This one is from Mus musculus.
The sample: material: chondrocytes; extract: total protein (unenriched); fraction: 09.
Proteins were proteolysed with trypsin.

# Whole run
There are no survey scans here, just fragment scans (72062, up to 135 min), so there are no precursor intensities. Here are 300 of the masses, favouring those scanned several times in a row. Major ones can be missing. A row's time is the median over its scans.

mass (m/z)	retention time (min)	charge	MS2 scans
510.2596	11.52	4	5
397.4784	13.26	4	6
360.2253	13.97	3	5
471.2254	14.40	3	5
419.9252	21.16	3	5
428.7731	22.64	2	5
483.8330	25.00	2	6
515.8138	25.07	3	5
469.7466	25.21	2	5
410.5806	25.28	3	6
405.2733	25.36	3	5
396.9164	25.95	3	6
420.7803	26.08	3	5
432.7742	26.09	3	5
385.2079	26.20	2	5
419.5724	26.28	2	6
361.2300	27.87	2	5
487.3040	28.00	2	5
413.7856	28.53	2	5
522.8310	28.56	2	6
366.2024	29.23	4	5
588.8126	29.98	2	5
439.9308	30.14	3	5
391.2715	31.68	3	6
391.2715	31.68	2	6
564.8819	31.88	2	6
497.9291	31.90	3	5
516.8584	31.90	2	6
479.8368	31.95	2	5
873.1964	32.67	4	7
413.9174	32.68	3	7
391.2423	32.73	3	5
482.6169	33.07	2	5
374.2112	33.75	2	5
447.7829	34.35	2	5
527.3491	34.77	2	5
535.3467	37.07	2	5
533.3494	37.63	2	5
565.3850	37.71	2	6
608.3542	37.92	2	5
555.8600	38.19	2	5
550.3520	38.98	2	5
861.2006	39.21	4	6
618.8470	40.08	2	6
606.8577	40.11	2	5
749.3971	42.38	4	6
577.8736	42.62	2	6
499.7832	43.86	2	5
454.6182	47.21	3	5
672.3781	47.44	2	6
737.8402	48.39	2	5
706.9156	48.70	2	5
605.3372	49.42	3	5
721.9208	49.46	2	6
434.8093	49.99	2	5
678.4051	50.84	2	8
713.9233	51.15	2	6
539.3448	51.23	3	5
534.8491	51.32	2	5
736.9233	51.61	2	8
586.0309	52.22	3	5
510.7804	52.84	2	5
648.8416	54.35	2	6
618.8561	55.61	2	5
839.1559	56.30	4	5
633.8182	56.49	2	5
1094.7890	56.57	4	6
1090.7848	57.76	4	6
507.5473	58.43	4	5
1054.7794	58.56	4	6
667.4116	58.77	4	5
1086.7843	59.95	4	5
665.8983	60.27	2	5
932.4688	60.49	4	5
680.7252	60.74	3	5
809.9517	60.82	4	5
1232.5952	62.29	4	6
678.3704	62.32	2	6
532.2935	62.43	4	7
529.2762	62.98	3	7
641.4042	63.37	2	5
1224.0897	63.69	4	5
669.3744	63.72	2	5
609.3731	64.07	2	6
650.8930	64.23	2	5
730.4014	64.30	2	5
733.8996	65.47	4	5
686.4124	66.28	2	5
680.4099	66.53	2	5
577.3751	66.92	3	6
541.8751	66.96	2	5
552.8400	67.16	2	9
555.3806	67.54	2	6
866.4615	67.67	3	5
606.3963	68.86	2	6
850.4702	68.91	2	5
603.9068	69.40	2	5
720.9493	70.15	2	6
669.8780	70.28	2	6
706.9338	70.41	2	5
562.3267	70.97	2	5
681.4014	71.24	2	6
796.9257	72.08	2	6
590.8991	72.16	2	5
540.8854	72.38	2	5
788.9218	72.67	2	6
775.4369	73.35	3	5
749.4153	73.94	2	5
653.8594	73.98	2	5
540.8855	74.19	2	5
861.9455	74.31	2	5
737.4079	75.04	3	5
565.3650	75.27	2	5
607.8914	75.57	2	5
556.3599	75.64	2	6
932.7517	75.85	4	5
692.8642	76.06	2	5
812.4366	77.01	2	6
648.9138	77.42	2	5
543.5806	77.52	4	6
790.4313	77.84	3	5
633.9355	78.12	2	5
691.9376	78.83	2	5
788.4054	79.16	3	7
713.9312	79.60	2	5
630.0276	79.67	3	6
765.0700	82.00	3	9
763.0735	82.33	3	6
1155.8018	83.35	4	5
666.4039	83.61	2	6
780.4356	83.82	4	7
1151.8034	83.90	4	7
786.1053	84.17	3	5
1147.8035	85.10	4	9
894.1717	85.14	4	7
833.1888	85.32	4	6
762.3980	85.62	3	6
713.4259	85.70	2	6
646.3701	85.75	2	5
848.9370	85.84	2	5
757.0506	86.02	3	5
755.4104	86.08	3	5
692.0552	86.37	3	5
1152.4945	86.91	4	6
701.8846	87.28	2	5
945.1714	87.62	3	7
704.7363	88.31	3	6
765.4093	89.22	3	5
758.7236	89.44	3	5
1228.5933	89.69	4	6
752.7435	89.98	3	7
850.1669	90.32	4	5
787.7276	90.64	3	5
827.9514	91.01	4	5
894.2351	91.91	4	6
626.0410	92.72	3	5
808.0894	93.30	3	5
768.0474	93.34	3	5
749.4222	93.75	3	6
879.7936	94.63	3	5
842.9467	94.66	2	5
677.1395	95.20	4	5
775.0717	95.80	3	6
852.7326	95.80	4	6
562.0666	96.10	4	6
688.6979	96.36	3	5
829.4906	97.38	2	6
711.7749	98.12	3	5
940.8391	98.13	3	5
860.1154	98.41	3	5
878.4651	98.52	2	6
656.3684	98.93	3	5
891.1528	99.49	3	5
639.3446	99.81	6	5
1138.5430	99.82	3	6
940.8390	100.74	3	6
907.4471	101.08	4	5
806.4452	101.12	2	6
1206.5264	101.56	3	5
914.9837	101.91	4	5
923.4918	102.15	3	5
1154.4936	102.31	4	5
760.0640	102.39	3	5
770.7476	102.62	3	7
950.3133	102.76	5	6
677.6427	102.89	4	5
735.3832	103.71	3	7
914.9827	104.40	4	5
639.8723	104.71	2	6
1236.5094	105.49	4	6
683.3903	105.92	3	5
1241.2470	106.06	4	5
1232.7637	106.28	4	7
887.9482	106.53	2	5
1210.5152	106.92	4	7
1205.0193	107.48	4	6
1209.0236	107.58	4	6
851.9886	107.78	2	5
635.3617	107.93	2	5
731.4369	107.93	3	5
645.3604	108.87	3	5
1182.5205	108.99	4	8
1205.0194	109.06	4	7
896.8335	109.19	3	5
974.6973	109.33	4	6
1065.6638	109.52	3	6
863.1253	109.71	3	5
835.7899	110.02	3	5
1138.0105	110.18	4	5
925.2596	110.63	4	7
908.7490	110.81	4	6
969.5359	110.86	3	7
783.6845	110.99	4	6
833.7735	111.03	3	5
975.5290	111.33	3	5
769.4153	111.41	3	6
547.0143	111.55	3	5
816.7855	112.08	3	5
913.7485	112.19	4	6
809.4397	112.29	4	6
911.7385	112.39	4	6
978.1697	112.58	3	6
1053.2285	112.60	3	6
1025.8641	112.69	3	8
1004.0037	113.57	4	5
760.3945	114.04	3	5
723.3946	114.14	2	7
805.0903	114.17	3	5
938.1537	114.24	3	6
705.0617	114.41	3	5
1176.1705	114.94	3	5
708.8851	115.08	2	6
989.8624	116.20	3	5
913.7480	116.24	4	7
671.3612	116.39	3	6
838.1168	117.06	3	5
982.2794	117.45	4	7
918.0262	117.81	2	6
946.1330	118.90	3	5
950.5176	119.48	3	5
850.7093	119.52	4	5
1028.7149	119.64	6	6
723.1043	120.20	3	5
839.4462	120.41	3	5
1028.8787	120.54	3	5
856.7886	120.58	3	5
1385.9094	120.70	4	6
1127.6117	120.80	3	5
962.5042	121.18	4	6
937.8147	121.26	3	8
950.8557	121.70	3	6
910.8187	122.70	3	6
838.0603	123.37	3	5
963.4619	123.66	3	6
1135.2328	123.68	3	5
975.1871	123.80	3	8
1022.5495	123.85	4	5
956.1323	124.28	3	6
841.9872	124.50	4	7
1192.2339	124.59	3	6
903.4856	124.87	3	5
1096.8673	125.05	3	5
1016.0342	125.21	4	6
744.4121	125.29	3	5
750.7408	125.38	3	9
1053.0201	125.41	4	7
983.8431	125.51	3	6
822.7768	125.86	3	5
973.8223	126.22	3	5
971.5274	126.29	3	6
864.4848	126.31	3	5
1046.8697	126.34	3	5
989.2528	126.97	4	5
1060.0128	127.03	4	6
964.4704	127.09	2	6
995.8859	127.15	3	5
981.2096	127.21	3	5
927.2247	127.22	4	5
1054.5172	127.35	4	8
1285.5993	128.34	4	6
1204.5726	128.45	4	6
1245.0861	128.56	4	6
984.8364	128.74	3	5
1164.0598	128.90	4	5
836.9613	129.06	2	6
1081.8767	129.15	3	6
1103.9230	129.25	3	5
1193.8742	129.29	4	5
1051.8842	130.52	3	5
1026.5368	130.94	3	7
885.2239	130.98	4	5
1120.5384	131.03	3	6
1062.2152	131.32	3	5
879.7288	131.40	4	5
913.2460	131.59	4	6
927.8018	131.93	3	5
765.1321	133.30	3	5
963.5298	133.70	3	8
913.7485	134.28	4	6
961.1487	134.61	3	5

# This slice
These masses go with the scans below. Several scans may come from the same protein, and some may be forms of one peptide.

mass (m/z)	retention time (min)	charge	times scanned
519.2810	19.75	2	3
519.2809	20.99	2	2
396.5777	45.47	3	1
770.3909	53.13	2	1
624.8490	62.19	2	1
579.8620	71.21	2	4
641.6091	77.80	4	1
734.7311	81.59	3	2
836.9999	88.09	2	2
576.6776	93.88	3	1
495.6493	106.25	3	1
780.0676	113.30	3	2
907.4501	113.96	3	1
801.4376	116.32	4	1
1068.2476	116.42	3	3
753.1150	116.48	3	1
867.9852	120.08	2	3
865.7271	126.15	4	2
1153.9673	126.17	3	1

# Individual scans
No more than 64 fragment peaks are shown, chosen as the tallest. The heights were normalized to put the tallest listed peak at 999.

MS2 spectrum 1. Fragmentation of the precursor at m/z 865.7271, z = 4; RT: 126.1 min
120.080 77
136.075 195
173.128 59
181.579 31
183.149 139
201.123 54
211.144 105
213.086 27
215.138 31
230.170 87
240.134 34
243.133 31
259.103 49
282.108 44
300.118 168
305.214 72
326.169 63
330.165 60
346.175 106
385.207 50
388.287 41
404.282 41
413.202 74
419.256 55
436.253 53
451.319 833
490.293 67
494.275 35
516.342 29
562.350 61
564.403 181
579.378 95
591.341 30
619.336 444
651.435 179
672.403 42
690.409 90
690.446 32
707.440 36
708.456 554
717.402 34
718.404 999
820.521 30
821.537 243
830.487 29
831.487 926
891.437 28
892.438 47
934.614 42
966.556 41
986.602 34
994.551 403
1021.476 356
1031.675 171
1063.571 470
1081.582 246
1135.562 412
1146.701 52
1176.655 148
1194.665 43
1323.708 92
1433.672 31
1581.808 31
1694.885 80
Labelled peaks: 451.319 y1, 564.403 y2, 651.435 y3, 708.456 y4, 821.537 y5, 1031.675 y7, 516.342 y7^2, 1146.701 y8, 419.256 b1, 490.293 b2, 619.336 b3, 718.404 b4, 831.487 b5, 994.551 b6, 1081.582 b7, 1194.665 b8, 1323.708 b9, 1581.808 b12, 1694.885 b13, 690.446 y4-H2O, 672.403 y10-NH3^2, 1063.571 b7-H2O, 1176.655 b8-H2O, 591.341 a3, 690.409 a4, 966.556 a6, 173.128 SI-CO internal, 183.149 PI-CO internal, 201.123 SI internal, 211.144 PI internal, 213.086 DP internal, 215.138 TI internal, 243.133 IE internal, 259.103 SGN internal, 326.169 IDP internal, 330.165 SIE internal, 120.080 Imm-F, 136.075 Imm-Y, 305.214 whole tag
Peptide matches:
1. [TMTpro]-NAEVLYSIESGNIGNSFTIDPILGSIK[TMTpro] (0.99)

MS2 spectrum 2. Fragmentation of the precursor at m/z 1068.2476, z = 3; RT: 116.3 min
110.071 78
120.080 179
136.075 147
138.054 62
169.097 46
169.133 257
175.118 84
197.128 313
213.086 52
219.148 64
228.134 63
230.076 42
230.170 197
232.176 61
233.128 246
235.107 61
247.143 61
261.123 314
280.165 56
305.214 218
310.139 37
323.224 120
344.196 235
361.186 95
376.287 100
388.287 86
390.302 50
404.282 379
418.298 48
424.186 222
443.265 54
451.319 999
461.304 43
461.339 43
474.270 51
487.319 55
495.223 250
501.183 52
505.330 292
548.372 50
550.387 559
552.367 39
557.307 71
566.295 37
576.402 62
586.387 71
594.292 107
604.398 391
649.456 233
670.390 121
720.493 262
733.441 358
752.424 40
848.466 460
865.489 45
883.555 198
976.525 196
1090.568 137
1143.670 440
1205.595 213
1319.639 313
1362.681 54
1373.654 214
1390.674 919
Labelled peaks: 451.319 y1, 550.387 y2, 649.456 y3, 720.493 y4, 883.555 y5, 1143.670 y7, 404.282 b1, 505.330 b2, 604.398 b3, 733.441 b4, 848.466 b5, 976.525 b6, 1090.568 b7, 1205.595 b8, 1319.639 b9, 1390.674 b10, 487.319 b2-H2O, 586.387 b3-H2O, 1373.654 b10-NH3, 376.287 a1, 576.402 a3, 1362.681 a10, 169.097 AP internal, 169.133 PV-CO internal, 197.128 PV internal, 219.148 VF-CO internal, 228.134 NL internal, 230.076 ND internal, 233.128 PY-CO internal, 235.107 YA internal, 247.143 VF internal, 261.123 PY internal, 344.196 PVF internal, 361.186 FVN internal, 424.186 PYY internal, 443.265 PVFV internal, 474.270 FVNL internal, 495.223 PYYA internal, 557.307 PVFVN internal, 594.292 PYYAV internal, 670.390 PVFVNL internal, 120.080 Imm-F, 136.075 Imm-Y, 305.214 whole tag
Peptide matches:
1. [TMTpro]-VTVEDQNDNAPVFVNLPYYAVVK[TMTpro] (0.99)

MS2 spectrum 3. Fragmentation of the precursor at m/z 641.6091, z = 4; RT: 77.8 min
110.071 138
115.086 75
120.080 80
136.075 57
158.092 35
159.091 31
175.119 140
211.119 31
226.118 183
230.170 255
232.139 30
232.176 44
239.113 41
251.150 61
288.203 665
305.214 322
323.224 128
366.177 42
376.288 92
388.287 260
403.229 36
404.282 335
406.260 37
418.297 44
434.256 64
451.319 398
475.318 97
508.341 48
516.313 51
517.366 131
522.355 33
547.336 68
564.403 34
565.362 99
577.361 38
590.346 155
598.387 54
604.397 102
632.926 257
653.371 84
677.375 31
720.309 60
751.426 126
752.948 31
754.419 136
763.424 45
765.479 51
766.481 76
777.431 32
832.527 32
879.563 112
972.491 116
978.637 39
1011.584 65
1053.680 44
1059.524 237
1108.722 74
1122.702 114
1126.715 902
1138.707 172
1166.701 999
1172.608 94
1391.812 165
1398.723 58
Labelled peaks: 175.119 y1, 288.203 y2, 403.229 y3, 516.313 y4, 653.371 y5, 754.419 y6, 972.491 y8, 1059.524 y9, 1172.608 y10, 404.282 b1, 475.318 b2, 590.346 b3, 677.375 b4, 1166.701 b6, 1391.812 b8, 752.948 b9^2, 158.092 y1-NH3, 376.288 a1, 1138.707 a6, 211.119 TH-CO internal, 226.118 PQ internal, 239.113 TH internal, 251.150 HI internal, 366.177 HID internal, 577.361 SGK[TMTpro] internal, 110.071 Imm-H, 305.214 whole tag
Peptide matches:
1. [TMTpro]-VADSGK[TMTpro]PQLSSMTHIDIR (0.99)

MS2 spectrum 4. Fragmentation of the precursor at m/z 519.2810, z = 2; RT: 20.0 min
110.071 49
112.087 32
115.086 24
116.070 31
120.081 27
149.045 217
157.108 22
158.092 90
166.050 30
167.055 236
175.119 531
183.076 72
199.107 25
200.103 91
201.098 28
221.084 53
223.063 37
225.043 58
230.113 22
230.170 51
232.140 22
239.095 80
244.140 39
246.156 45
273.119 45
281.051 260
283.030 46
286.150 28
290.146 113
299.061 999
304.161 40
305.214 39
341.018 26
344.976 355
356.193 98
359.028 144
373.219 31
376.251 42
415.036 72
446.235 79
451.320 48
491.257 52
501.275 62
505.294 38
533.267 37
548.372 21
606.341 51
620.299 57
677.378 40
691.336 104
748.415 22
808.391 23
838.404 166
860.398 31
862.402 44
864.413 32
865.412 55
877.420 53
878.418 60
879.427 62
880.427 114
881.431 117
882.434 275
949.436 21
Labelled peaks: 175.119 y1, 246.156 y2, 446.235 y4, 376.251 b1, 157.108 y1-H2O, 158.092 y1-NH3, 112.087 Imm-R-NH3, 305.214 whole tag
Peptide matches:
1. [TMTpro]-ATDAEAR (0.65)
2. something unlisted (0.35)

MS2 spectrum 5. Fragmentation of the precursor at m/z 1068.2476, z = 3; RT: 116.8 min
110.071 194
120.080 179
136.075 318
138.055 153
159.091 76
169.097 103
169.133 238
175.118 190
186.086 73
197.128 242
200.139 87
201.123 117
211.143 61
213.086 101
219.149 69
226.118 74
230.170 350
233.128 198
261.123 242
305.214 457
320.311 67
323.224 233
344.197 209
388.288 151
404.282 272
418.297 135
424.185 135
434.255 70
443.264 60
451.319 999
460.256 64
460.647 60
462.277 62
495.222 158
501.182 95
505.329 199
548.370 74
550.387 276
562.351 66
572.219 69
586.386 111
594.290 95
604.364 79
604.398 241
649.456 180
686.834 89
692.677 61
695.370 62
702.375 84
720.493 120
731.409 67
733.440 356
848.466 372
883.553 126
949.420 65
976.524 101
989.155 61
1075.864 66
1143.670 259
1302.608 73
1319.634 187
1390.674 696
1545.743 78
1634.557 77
Same precursor as scan 2 and at about the same time. The peaks in common include that scan's b9, b10, y1, y2, y3, y4, y5 and y7.
Labelled peaks: 451.319 y1, 550.387 y2, 649.456 y3, 720.493 y4, 883.553 y5, 1143.670 y7, 404.282 b1, 505.329 b2, 604.398 b3, 733.440 b4, 848.466 b5, 976.524 b6, 1319.634 b9, 1390.674 b10, 586.386 b3-H2O, 1302.608 b9-NH3, 169.097 AP internal, 169.133 PV-CO internal, 186.086 NA internal, 197.128 PV internal, 201.123 TV internal, 211.143 LP internal, 233.128 PY-CO internal, 261.123 PY internal, 344.197 PVF internal, 424.185 PYY internal, 443.264 PVFV internal, 460.256 VFVN internal, 495.222 PYYA internal, 594.290 PYYAV internal, 120.080 Imm-F, 136.075 Imm-Y, 305.214 whole tag
Peptide matches:
1. [TMTpro]-VTVEDQNDNAPVFVNLPYYAVVK[TMTpro] (0.99)

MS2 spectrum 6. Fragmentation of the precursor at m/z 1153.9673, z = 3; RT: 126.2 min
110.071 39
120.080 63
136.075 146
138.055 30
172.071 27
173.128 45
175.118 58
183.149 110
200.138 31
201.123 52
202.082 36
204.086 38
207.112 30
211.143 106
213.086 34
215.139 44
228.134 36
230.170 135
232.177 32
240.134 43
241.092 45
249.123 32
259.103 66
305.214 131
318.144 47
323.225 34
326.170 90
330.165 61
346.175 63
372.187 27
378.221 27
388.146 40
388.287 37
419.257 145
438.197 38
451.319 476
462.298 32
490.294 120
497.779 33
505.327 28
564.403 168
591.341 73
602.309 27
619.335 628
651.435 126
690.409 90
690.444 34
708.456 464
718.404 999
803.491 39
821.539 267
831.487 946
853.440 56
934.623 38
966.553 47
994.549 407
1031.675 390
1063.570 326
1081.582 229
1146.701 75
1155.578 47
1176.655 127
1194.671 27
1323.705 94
Same neutral mass as scan 1, at another charge and at about the same time. Shared peaks include scan 1's b9, y1, y2, y3, y4, y5, y7 and y8.
Labelled peaks: 451.319 y1, 564.403 y2, 651.435 y3, 708.456 y4, 821.539 y5, 934.623 y6, 1031.675 y7, 1146.701 y8, 419.257 b1, 490.294 b2, 619.335 b3, 718.404 b4, 831.487 b5, 994.549 b6, 1081.582 b7, 1194.671 b8, 1323.705 b9, 690.444 y4-H2O, 602.309 b3-NH3, 1063.570 b7-H2O, 1176.655 b8-H2O, 462.298 a2, 591.341 a3, 690.409 a4, 803.491 a5, 966.553 a6, 172.071 GN internal, 173.128 SI-CO internal, 183.149 PI-CO internal, 200.138 NI-CO internal, 201.123 SI internal, 202.082 NS internal, 211.143 PI internal, 213.086 DP internal, 215.139 TI internal, 228.134 NI internal, 241.092 SGN-H2O internal, 249.123 FT internal, 259.103 SGN internal, 326.170 IDP internal, 330.165 SIE internal, 372.187 SGNI internal, 388.146 ESGN internal, 120.080 Imm-F, 136.075 Imm-Y, 305.214 whole tag
Peptide matches:
1. [TMTpro]-NAEVLYSIESGNIGNSFTIDPILGSIK[TMTpro] (0.99)

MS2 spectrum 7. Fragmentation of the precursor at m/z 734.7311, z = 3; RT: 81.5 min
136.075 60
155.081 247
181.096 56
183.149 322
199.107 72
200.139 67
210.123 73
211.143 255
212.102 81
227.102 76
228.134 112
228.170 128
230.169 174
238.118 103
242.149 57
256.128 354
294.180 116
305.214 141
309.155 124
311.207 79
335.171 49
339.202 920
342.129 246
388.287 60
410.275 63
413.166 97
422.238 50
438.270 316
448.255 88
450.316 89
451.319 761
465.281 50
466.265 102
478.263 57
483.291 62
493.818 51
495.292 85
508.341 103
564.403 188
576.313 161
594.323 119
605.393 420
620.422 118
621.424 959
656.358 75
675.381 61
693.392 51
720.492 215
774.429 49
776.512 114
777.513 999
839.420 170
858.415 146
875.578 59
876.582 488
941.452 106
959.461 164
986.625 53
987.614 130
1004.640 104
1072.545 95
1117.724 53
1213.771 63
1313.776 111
Labelled peaks: 451.319 y1, 508.341 y2, 605.393 y3, 656.358 b3, 858.415 b5, 959.461 b6, 1072.545 b7, 941.452 b6-H2O, 136.075 Imm-Y, 305.214 whole tag
Peptide matches:
1. [TMTpro]-TSYSDTIPEDALPGK[TMTpro] (0.99)

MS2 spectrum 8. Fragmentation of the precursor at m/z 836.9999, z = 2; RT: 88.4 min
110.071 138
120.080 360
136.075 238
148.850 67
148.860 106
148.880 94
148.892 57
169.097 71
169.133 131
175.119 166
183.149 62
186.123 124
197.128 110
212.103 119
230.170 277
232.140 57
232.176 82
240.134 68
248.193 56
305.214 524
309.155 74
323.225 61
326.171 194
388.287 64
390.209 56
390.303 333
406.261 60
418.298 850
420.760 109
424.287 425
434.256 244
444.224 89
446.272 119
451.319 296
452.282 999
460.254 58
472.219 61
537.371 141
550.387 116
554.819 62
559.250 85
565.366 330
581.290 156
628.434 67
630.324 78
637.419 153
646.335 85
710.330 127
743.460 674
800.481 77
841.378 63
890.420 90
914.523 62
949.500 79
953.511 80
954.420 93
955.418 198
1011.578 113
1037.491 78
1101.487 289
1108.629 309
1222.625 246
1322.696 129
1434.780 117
Labelled peaks: 451.319 y1, 550.387 y2, 637.419 y3, 800.481 y4, 914.523 y5, 1011.578 y6, 1108.629 y7, 554.819 y7^2, 452.282 b1, 565.366 b2, 424.287 a1, 537.371 a2, 309.155 PPN internal, 472.219 PPNY internal, 559.250 PPNYS internal, 120.080 Imm-F, 136.075 Imm-Y, 305.214 whole tag
Peptide matches:
1. [TMTpro]-FIPPNYSVK[TMTpro] (0.99)

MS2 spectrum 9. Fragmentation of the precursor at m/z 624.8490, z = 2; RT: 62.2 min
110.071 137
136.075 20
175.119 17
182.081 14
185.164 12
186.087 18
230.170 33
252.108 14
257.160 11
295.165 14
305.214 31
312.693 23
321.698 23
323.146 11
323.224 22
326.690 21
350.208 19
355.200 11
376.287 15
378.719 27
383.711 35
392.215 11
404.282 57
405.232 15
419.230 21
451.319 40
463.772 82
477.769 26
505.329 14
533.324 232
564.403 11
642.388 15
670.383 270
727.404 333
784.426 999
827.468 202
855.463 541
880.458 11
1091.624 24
Labelled peaks: 182.081 y1, 295.165 y2, 404.282 b1, 533.324 b2, 670.383 b3, 727.404 b4, 784.426 b5, 855.463 b6, 477.769 b7^2, 355.200 b4-H2O^2, 383.711 b5-H2O^2, 419.230 b6-H2O^2, 376.287 a1, 505.329 a2, 642.388 a3, 827.468 a6, 186.087 GGA internal, 252.108 HGG internal, 323.146 HGGA internal, 110.071 Imm-H, 136.075 Imm-Y, 305.214 whole tag
Peptide matches:
1. [TMTpro]-VEHGGAVLY (0.99)

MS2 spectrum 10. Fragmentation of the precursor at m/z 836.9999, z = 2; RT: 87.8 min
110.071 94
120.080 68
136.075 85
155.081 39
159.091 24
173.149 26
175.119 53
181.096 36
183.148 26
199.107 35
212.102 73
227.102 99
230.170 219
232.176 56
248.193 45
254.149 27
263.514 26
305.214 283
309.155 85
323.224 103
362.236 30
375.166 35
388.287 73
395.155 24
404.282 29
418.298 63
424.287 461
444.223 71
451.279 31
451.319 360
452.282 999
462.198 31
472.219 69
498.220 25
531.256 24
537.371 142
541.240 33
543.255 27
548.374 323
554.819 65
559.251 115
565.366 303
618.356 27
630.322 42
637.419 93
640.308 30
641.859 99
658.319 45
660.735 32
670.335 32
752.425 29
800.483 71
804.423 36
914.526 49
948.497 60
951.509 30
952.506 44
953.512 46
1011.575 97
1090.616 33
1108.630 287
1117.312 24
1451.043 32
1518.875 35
The same precursor as scan 8. Recurring here: scan 8's b2, y1, y3, y4, y5, y6, y7 and y7^2.
Labelled peaks: 451.319 y1, 637.419 y3, 800.483 y4, 914.526 y5, 1011.575 y6, 1108.630 y7, 554.819 y7^2, 452.282 b1, 565.366 b2, 1090.616 y7-H2O, 424.287 a1, 537.371 a2, 212.102 PN internal, 309.155 PPN internal, 375.166 PNY internal, 462.198 PNYS internal, 472.219 PPNY internal, 559.251 PPNYS internal, 658.319 PPNYSV internal, 120.080 Imm-F, 136.075 Imm-Y, 305.214 whole tag
Peptide matches:
1. [TMTpro]-FIPPNYSVK[TMTpro] (0.99)

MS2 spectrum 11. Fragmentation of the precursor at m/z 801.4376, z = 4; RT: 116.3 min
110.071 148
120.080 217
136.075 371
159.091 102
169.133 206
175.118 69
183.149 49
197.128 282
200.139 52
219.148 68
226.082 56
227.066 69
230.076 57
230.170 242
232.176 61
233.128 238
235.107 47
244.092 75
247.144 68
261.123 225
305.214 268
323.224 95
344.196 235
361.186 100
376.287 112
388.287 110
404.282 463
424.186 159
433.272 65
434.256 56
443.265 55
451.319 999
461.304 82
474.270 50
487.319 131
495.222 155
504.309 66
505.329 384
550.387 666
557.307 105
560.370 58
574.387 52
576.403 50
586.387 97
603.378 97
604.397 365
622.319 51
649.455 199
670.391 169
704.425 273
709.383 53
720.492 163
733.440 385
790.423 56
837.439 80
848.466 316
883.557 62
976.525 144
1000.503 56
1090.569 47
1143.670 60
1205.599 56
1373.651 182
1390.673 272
Same neutral mass as scan 2, at another charge and at about the same time. Shared peaks include that scan's b8, b10, y1, y2, y3, y4, y5 and y7.
Labelled peaks: 451.319 y1, 550.387 y2, 649.455 y3, 720.492 y4, 883.557 y5, 1143.670 y7, 404.282 b1, 505.329 b2, 604.397 b3, 733.440 b4, 848.466 b5, 976.525 b6, 1090.569 b7, 1205.599 b8, 1390.673 b10, 487.319 b2-H2O, 586.387 b3-H2O, 1373.651 b10-NH3, 376.287 a1, 576.403 a3, 169.133 PV-CO internal, 197.128 PV internal, 219.148 VF-CO internal, 230.076 ND internal, 233.128 PY-CO internal, 235.107 YA internal, 244.092 DQ internal, 247.144 VF internal, 261.123 PY internal, 344.196 PVF internal, 361.186 FVN internal, 424.186 PYY internal, 443.265 PVFV internal, 474.270 FVNL internal, 495.222 PYYA internal, 557.307 PVFVN internal, 670.391 PVFVNL internal, 120.080 Imm-F, 136.075 Imm-Y, 305.214 whole tag
Peptide matches:
1. [TMTpro]-VTVEDQNDNAPVFVNLPYYAVVK[TMTpro] (0.99)

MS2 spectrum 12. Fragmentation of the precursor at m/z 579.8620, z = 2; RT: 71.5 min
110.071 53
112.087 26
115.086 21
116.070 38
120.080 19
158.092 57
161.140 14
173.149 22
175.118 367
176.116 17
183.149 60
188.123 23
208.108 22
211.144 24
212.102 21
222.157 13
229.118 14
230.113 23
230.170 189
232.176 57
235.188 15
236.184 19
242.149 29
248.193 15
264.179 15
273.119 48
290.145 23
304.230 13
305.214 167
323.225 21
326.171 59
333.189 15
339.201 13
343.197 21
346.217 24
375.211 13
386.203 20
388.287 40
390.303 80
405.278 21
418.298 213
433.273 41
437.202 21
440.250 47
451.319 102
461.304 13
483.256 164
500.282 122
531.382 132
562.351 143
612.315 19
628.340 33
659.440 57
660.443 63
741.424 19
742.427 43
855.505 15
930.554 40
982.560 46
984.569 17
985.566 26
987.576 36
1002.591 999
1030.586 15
Labelled peaks: 175.118 y1, 290.145 y2, 500.282 y4, 628.340 y5, 741.424 y6, 418.298 b1, 531.382 b2, 659.440 b3, 158.092 y1-NH3, 273.119 y2-NH3, 386.203 y3-NH3, 483.256 y4-NH3, 390.303 a1, 326.171 PLD internal, 339.201 IQP internal, 112.087 Imm-R-NH3, 305.214 whole tag
Peptide matches:
1. [TMTpro]-IIQPLDR (0.95)

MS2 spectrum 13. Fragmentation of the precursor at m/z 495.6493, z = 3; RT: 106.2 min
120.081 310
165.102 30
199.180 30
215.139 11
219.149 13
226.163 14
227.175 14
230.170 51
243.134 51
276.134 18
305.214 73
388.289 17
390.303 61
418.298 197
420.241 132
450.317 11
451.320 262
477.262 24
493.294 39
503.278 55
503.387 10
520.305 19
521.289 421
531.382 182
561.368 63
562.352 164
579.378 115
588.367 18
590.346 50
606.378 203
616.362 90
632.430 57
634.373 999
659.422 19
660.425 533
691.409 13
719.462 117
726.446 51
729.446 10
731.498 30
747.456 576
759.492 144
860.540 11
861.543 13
Labelled peaks: 451.320 y1, 226.163 y1^2, 579.378 y2, 726.446 y3, 418.298 b1, 531.382 b2, 660.425 b3, 759.492 b4, 561.368 y2-H2O, 562.352 y2-NH3, 390.303 a1, 503.387 a2, 632.430 a3, 731.498 a4, 120.081 Imm-F, 305.214 whole tag
Peptide matches:
1. [TMTpro]-ILEVFQK[TMTpro] (0.99)

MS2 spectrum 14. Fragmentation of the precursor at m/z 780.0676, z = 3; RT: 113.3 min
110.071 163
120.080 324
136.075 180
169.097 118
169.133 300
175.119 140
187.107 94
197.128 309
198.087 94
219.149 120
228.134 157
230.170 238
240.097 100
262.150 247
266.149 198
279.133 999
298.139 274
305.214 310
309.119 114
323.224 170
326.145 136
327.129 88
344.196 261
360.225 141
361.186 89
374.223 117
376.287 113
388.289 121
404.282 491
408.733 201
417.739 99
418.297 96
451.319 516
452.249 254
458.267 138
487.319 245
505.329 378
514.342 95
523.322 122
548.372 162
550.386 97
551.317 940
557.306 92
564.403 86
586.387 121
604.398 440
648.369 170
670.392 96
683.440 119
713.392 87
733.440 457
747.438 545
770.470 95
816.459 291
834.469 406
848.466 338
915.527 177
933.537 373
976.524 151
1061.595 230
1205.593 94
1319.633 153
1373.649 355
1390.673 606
Against scan 2, this peptide measures about 864.54 Da lighter. The peaks in common include that scan's b2, b3, b4, b5, b6, b8, b9 and b10. Shifted by that mass: scan 2's y7 to 279.133 (y2 here).
Labelled peaks: 279.133 y2, 404.282 b1, 505.329 b2, 604.398 b3, 733.440 b4, 848.466 b5, 976.524 b6, 1205.593 b8, 1319.633 b9, 1390.673 b10, 487.319 b2-H2O, 586.387 b3-H2O, 1373.649 b10-NH3, 376.287 a1, 344.196 PVF internal, 361.186 FVN internal, 557.306 PVFVN internal, 670.392 PVFVNL internal, 120.080 Imm-F, 136.075 Imm-Y, 305.214 whole tag
Peptide matches:
1. [TMTpro]-VTVEDQNDNAPVFVNLPY (0.99)

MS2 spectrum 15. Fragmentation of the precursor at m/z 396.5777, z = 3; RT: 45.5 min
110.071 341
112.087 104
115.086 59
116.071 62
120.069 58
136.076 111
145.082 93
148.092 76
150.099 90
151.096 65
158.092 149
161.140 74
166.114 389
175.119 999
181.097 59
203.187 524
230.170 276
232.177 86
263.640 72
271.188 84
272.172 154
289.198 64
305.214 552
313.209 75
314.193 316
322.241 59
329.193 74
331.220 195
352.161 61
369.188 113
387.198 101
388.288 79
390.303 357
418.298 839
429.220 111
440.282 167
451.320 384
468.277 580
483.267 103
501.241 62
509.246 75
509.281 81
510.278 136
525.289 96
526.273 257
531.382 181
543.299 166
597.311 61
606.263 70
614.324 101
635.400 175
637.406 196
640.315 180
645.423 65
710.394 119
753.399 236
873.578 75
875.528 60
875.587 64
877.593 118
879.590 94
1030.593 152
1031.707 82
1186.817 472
Labelled peaks: 175.119 y1, 331.220 y2, 166.114 y2^2, 543.299 y4, 418.298 b1, 531.382 b2, 645.423 b3, 158.092 y1-NH3, 313.209 y2-H2O, 314.193 y2-NH3, 429.220 y3-NH3, 525.289 y4-H2O, 526.273 y4-NH3, 263.640 y4-NH3^2, 640.315 y5-NH3, 753.399 y6-NH3, 390.303 a1, 369.188 PDR internal, 112.087 Imm-R-NH3, 305.214 whole tag
Peptide matches:
1. [TMTpro]-ILNPDRR (0.98)

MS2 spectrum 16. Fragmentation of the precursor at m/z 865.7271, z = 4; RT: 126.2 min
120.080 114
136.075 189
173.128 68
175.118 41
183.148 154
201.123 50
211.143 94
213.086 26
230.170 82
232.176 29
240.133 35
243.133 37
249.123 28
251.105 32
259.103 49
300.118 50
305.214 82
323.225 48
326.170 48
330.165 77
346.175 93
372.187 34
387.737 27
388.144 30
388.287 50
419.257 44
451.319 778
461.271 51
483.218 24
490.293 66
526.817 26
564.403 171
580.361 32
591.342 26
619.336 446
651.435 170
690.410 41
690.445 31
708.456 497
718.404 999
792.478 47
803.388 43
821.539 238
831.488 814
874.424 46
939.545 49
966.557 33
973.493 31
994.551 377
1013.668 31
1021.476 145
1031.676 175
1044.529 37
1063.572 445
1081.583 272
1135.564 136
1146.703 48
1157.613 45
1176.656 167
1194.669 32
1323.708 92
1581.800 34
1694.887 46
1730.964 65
Same precursor as scan 1 and at about the same time. Shared peaks include scan 1's b13, y1, y2, y3, y4, y5, y7 and y8.
Labelled peaks: 451.319 y1, 564.403 y2, 651.435 y3, 708.456 y4, 821.539 y5, 1031.676 y7, 1146.703 y8, 419.257 b1, 490.293 b2, 619.336 b3, 718.404 b4, 831.488 b5, 994.551 b6, 1081.583 b7, 1194.669 b8, 1323.708 b9, 1581.800 b12, 1694.887 b13, 690.445 y4-H2O, 1013.668 y7-H2O, 1063.572 b7-H2O, 1176.656 b8-H2O, 591.342 a3, 690.410 a4, 966.557 a6, 173.128 SI-CO internal, 183.148 PI-CO internal, 201.123 SI internal, 211.143 PI internal, 213.086 DP internal, 243.133 IE internal, 249.123 FT internal, 259.103 SGN internal, 326.170 IDP internal, 330.165 SIE internal, 372.187 SGNI internal, 388.144 ESGN internal, 120.080 Imm-F, 136.075 Imm-Y, 305.214 whole tag
Peptide matches:
1. [TMTpro]-NAEVLYSIESGNIGNSFTIDPILGSIK[TMTpro] (0.99)

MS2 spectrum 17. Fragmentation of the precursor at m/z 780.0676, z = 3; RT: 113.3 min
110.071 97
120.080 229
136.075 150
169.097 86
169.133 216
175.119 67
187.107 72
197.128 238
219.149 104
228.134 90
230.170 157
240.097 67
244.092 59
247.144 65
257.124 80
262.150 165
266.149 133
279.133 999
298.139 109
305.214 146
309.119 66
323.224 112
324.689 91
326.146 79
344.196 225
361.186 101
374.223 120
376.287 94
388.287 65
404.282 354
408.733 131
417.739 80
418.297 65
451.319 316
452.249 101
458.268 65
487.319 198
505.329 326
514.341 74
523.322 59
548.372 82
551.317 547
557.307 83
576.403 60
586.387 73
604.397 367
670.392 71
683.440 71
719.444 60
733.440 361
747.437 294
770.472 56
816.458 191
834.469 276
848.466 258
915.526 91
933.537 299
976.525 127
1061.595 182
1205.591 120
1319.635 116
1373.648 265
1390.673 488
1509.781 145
Same precursor as scan 14 and at about the same time. Shared peaks include that scan's b3, b4, b5, b6, b8, b9, b10 and y2.
Labelled peaks: 279.133 y2, 404.282 b1, 505.329 b2, 604.397 b3, 733.440 b4, 848.466 b5, 976.525 b6, 1205.591 b8, 1319.635 b9, 1390.673 b10, 487.319 b2-H2O, 586.387 b3-H2O, 1373.648 b10-NH3, 376.287 a1, 576.403 a3, 169.097 AP internal, 169.133 PV-CO internal, 197.128 PV internal, 219.149 VF-CO internal, 228.134 NL internal, 244.092 DQ internal, 247.144 VF internal, 344.196 PVF internal, 361.186 FVN internal, 557.307 PVFVN internal, 670.392 PVFVNL internal, 120.080 Imm-F, 136.075 Imm-Y, 305.214 whole tag
Peptide matches:
1. [TMTpro]-VTVEDQNDNAPVFVNLPY (0.99)

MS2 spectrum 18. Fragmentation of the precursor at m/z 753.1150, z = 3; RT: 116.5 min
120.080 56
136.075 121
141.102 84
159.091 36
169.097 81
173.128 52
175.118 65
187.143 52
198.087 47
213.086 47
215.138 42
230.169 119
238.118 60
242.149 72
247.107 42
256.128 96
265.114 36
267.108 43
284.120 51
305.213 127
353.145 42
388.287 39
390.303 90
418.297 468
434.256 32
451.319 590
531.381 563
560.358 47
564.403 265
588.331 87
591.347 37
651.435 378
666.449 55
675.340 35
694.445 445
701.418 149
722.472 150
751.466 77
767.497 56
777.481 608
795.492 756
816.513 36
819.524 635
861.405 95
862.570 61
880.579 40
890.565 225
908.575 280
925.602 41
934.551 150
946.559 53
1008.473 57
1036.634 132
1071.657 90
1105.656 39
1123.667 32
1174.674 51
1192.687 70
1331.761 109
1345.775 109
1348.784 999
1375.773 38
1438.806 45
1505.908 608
Labelled peaks: 451.319 y1, 564.403 y2, 651.435 y3, 722.472 y4, 819.524 y5, 934.551 y6, 418.297 b1, 531.381 b2, 694.445 b3, 795.492 b4, 908.575 b5, 1036.634 b6, 1123.667 b7, 1438.806 b10, 777.481 b4-H2O, 890.565 b5-H2O, 1105.656 b7-H2O, 1192.687 b8-H2O, 390.303 a1, 666.449 a3, 767.497 a4, 880.579 a5, 141.102 PA-CO internal, 169.097 PA internal, 187.143 TL-CO internal, 213.086 DP internal, 215.138 TL internal, 238.118 PAS-H2O internal, 242.149 LQ internal, 256.128 PAS internal, 136.075 Imm-Y, 305.213 whole tag
Peptide matches:
1. [TMTpro]-LIYTLQSSIDPASLK[TMTpro] (0.99)
Probably mixed in: [TMTpro]-GPELLTM[Oxidation]WFGESEANVR, 3+, precursor 752.71. Ions: 175.118 y1, 588.331 b3, 675.340 y6, 701.418 b4, 861.405 y8, 1008.473 y9

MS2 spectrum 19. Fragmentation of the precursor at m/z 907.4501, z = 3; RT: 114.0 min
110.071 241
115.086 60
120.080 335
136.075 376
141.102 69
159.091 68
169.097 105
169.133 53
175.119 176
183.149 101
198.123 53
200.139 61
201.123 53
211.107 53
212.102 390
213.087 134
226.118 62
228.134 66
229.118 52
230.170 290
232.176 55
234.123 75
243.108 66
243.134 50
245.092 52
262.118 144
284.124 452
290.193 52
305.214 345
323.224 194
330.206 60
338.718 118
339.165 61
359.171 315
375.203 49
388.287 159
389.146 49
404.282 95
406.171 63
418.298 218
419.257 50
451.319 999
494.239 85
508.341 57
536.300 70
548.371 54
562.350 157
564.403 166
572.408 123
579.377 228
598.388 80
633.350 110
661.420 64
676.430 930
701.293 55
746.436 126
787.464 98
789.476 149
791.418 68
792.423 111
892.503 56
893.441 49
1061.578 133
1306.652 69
Labelled peaks: 451.319 y1, 579.377 y2, 290.193 y2^2, 676.430 y3, 338.718 y3^2, 892.503 y5, 1306.652 y9, 262.118 b2, 375.203 b3, 893.441 b7, 562.350 y2-NH3, 330.206 y3-NH3^2, 787.464 y4-H2O, 245.092 b2-NH3, 234.123 a2, 141.102 PA-CO internal, 169.097 PA internal, 198.123 PQ-CO internal, 200.139 NL-CO internal, 212.102 PN internal, 226.118 PQ internal, 228.134 NL internal, 243.108 NQ internal, 284.124 PAD internal, 359.171 PNF internal, 406.171 NQY internal, 120.080 Imm-F, 136.075 Imm-Y, 305.214 whole tag
Peptide matches:
1. FNLNQYLPNFYPADMSEPQK[TMTpro] (0.90)

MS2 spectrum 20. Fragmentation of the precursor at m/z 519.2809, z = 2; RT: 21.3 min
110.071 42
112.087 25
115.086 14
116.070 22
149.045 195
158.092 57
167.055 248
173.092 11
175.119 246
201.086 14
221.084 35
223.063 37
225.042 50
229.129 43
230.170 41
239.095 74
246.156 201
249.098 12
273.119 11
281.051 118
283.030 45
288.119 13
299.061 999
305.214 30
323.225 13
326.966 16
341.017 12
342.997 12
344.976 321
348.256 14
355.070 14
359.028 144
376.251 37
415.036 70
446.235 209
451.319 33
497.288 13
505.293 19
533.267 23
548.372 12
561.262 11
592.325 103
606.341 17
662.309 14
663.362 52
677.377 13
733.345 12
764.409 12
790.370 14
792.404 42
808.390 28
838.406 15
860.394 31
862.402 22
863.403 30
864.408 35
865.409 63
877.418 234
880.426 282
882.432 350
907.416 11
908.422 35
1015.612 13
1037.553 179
Labelled peaks: 175.119 y1, 246.156 y2, 446.235 y4, 561.262 y5, 662.309 y6, 376.251 b1, 592.325 b3, 663.362 b4, 792.404 b5, 158.092 y1-NH3, 229.129 y2-NH3, 348.256 a1, 764.409 a5, 1037.553 precursor, 112.087 Imm-R-NH3, 305.214 whole tag
Peptide matches:
1. [TMTpro]-ATDAEAR (0.99)

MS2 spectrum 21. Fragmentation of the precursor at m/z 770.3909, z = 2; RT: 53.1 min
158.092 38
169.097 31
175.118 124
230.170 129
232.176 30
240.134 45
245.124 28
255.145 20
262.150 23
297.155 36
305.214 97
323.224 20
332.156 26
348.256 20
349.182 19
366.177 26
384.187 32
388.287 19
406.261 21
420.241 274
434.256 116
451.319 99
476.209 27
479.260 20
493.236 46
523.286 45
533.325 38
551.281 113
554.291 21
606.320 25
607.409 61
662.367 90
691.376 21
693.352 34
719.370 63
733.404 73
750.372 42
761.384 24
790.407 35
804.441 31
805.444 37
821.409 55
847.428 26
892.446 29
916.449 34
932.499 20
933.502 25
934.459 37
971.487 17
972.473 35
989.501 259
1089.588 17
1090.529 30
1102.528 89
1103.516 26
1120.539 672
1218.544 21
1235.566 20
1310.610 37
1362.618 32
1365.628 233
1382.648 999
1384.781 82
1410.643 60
Labelled peaks: 175.118 y1, 262.150 y2, 349.182 y3, 493.236 y5, 606.320 y6, 693.352 y7, 750.372 y8, 821.409 y9, 892.446 y10, 989.501 y11, 1120.539 y12, 420.241 b1, 551.281 b2, 719.370 b4, 790.407 b5, 847.428 b6, 934.459 b7, 158.092 y1-NH3, 245.124 y2-NH3, 332.156 y3-NH3, 476.209 y5-NH3, 971.487 y11-H2O, 972.473 y11-NH3, 1102.528 y12-H2O, 1103.516 y12-NH3, 916.449 b7-H2O, 523.286 a2, 691.376 a4, 761.384 precursor-H2O^2, 169.097 PA internal, 240.134 PAA internal, 297.155 PAAG internal, 384.187 PAAGS internal, 305.214 whole tag
Peptide matches:
1. [TMTpro]-DMPAAGSLGSSSR (0.99)
Probably mixed in: [TMTpro]-EVEAAQGVK[TMTpro], 2+, precursor 769.96. Ions: 451.319 y1, 533.325 b2, 607.409 y3, 662.367 b3, 733.404 b4, 804.441 b5, 932.499 b6

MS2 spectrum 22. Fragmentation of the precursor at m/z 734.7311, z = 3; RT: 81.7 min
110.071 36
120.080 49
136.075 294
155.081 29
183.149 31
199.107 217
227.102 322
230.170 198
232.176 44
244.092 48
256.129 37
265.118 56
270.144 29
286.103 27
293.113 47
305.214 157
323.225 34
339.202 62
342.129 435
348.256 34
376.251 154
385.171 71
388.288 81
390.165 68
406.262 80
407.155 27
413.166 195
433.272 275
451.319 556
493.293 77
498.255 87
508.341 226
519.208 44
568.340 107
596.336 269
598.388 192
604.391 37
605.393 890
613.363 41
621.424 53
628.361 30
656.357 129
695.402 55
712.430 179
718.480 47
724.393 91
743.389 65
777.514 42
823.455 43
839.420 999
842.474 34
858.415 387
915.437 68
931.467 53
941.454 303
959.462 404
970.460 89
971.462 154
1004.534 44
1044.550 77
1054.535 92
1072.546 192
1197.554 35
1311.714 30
The same precursor as scan 7 and at about the same time. The peaks in common include scan 7's b3, b5, b6, b7, y1, y2 and y3.
Labelled peaks: 451.319 y1, 508.341 y2, 605.393 y3, 718.480 y4, 406.262 b1, 493.293 b2, 656.357 b3, 743.389 b4, 858.415 b5, 959.462 b6, 1072.546 b7, 613.363 y9-H2O^2, 941.454 b6-H2O, 1054.535 b7-H2O, 628.361 a3, 931.467 a6, 1044.550 a7, 155.081 PG internal, 199.107 PE-CO internal, 227.102 PE internal, 339.202 ALPG internal, 342.129 PED internal, 413.166 PEDA internal, 136.075 Imm-Y, 305.214 whole tag
Peptide matches:
1. [TMTpro]-TSYSDTIPEDALPGK[TMTpro] (0.99)
Probably mixed in: [TMTpro]-AGYQDMPEYENFK[TMTpro], 3+, precursor 734.03. Ions: 433.272 b2, 596.336 b3, 598.388 y2, 712.430 y3, 724.393 b4, 839.420 b5, 970.460 b6, 1004.534 y5

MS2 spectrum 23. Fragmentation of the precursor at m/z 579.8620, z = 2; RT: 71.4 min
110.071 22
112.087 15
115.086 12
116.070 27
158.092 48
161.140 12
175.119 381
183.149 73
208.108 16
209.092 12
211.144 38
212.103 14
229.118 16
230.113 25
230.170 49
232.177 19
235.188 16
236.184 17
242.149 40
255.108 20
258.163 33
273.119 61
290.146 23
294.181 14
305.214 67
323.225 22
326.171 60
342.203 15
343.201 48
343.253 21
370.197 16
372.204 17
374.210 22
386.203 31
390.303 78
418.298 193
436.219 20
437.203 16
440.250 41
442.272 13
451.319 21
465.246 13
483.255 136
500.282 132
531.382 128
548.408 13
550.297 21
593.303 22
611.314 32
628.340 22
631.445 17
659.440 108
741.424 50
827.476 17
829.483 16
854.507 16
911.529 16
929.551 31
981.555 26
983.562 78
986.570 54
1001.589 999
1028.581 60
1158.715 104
The same precursor as scan 12 and at about the same time. Recurring here: that scan's b1, b2, b3, y1, y2, y4, y5 and y6.
Labelled peaks: 175.119 y1, 290.146 y2, 500.282 y4, 628.340 y5, 741.424 y6, 418.298 b1, 531.382 b2, 659.440 b3, 158.092 y1-NH3, 273.119 y2-NH3, 386.203 y3-NH3, 483.255 y4-NH3, 611.314 y5-NH3, 390.303 a1, 631.445 a3, 1158.715 precursor, 326.171 PLD internal, 112.087 Imm-R-NH3, 305.214 whole tag
Peptide matches:
1. [TMTpro]-IIQPLDR (0.95)

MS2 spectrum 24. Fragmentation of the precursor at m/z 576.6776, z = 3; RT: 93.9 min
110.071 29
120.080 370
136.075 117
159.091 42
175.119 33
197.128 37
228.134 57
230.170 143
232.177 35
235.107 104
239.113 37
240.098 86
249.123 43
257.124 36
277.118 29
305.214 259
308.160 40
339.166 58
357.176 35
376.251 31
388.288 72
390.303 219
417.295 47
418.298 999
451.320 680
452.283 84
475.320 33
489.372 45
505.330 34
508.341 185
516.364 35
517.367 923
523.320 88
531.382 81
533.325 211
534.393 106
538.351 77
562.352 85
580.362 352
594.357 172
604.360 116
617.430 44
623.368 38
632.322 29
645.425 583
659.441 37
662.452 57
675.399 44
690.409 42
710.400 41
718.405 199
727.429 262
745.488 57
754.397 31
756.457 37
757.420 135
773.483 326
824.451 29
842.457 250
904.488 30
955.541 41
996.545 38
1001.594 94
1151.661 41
Labelled peaks: 451.320 y1, 580.362 y2, 727.429 y3, 842.457 y4, 955.541 y5, 418.298 b1, 517.367 b2, 645.425 b3, 773.483 b4, 1001.594 b6, 562.352 y2-H2O, 710.400 y3-NH3, 824.451 y4-H2O, 756.457 b4-NH3, 390.303 a1, 489.372 a2, 617.430 a3, 745.488 a4, 228.134 VQ internal, 249.123 FE-CO internal, 257.124 QQ internal, 277.118 FE internal, 357.176 QLD internal, 120.080 Imm-F, 305.214 whole tag
Peptide matches:
1. [TMTpro]-IVQQLDFEK[TMTpro] (0.99)

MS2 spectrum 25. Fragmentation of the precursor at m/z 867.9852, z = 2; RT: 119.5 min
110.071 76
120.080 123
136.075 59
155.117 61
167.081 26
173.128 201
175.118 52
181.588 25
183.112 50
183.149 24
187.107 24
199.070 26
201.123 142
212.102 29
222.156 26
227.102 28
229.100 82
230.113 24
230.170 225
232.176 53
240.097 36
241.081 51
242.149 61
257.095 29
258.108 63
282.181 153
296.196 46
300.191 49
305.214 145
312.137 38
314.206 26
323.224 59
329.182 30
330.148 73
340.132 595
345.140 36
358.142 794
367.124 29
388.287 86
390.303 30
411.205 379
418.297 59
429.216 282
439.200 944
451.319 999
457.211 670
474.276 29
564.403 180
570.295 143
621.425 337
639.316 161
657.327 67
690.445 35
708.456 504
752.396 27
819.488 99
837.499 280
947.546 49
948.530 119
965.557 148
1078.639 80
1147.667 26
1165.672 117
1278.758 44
Labelled peaks: no assignments
Peptide matches: unidentified

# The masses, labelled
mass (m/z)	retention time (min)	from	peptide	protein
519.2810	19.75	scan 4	[TMTpro]-ATDAEAR (uncertain)	Fat1, if the peptide is right
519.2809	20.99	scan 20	[TMTpro]-ATDAEAR	Fat1
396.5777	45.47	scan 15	[TMTpro]-ILNPDRR	Fat1
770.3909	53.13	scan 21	[TMTpro]-DMPAAGSLGSSSR	Fat1
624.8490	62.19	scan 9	[TMTpro]-VEHGGAVLY	Fat1
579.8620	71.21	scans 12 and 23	[TMTpro]-IIQPLDR	Fat1
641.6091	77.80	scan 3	[TMTpro]-VADSGK[TMTpro]PQLSSMTHIDIR	Fat1
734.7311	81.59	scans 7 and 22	[TMTpro]-TSYSDTIPEDALPGK[TMTpro]	Fat1
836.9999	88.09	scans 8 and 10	[TMTpro]-FIPPNYSVK[TMTpro]	Fat1
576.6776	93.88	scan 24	[TMTpro]-IVQQLDFEK[TMTpro]	Fat1
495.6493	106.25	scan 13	[TMTpro]-ILEVFQK[TMTpro]	Fat1
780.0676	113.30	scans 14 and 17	[TMTpro]-VTVEDQNDNAPVFVNLPY	Fat1
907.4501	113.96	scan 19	FNLNQYLPNFYPADMSEPQK[TMTpro]	Fat1
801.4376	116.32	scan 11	[TMTpro]-VTVEDQNDNAPVFVNLPYYAVVK[TMTpro]	Fat1
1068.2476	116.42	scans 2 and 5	[TMTpro]-VTVEDQNDNAPVFVNLPYYAVVK[TMTpro]	Fat1
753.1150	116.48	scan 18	[TMTpro]-LIYTLQSSIDPASLK[TMTpro]	Fat1
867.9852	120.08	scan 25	unassigned	-
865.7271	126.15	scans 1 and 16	[TMTpro]-NAEVLYSIESGNIGNSFTIDPILGSIK[TMTpro]	Fat1
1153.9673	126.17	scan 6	[TMTpro]-NAEVLYSIESGNIGNSFTIDPILGSIK[TMTpro]	Fat1

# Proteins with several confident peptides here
- Scans 1, 2, 3, 5, 6, 7, 8, 9, 10, 11, 12, 13, 14, 15, 16, 17, 18, 19, 20, 21, 22, 23 and 24: 15 peptides of FAT atypical cadherin 1 (Fat1, A0A1L1SQU7). These scans cover residues 127-133, 880-886, 928-936, 986-994, 1514-1528, 1619-1645, 2041-2047, 2094-2116, 2752-2760, 3051-3065, 3542-3559, 3755-3761, 4524-4536 and 4541-4560 of its 4645 residues. Scan 4 may belong here too.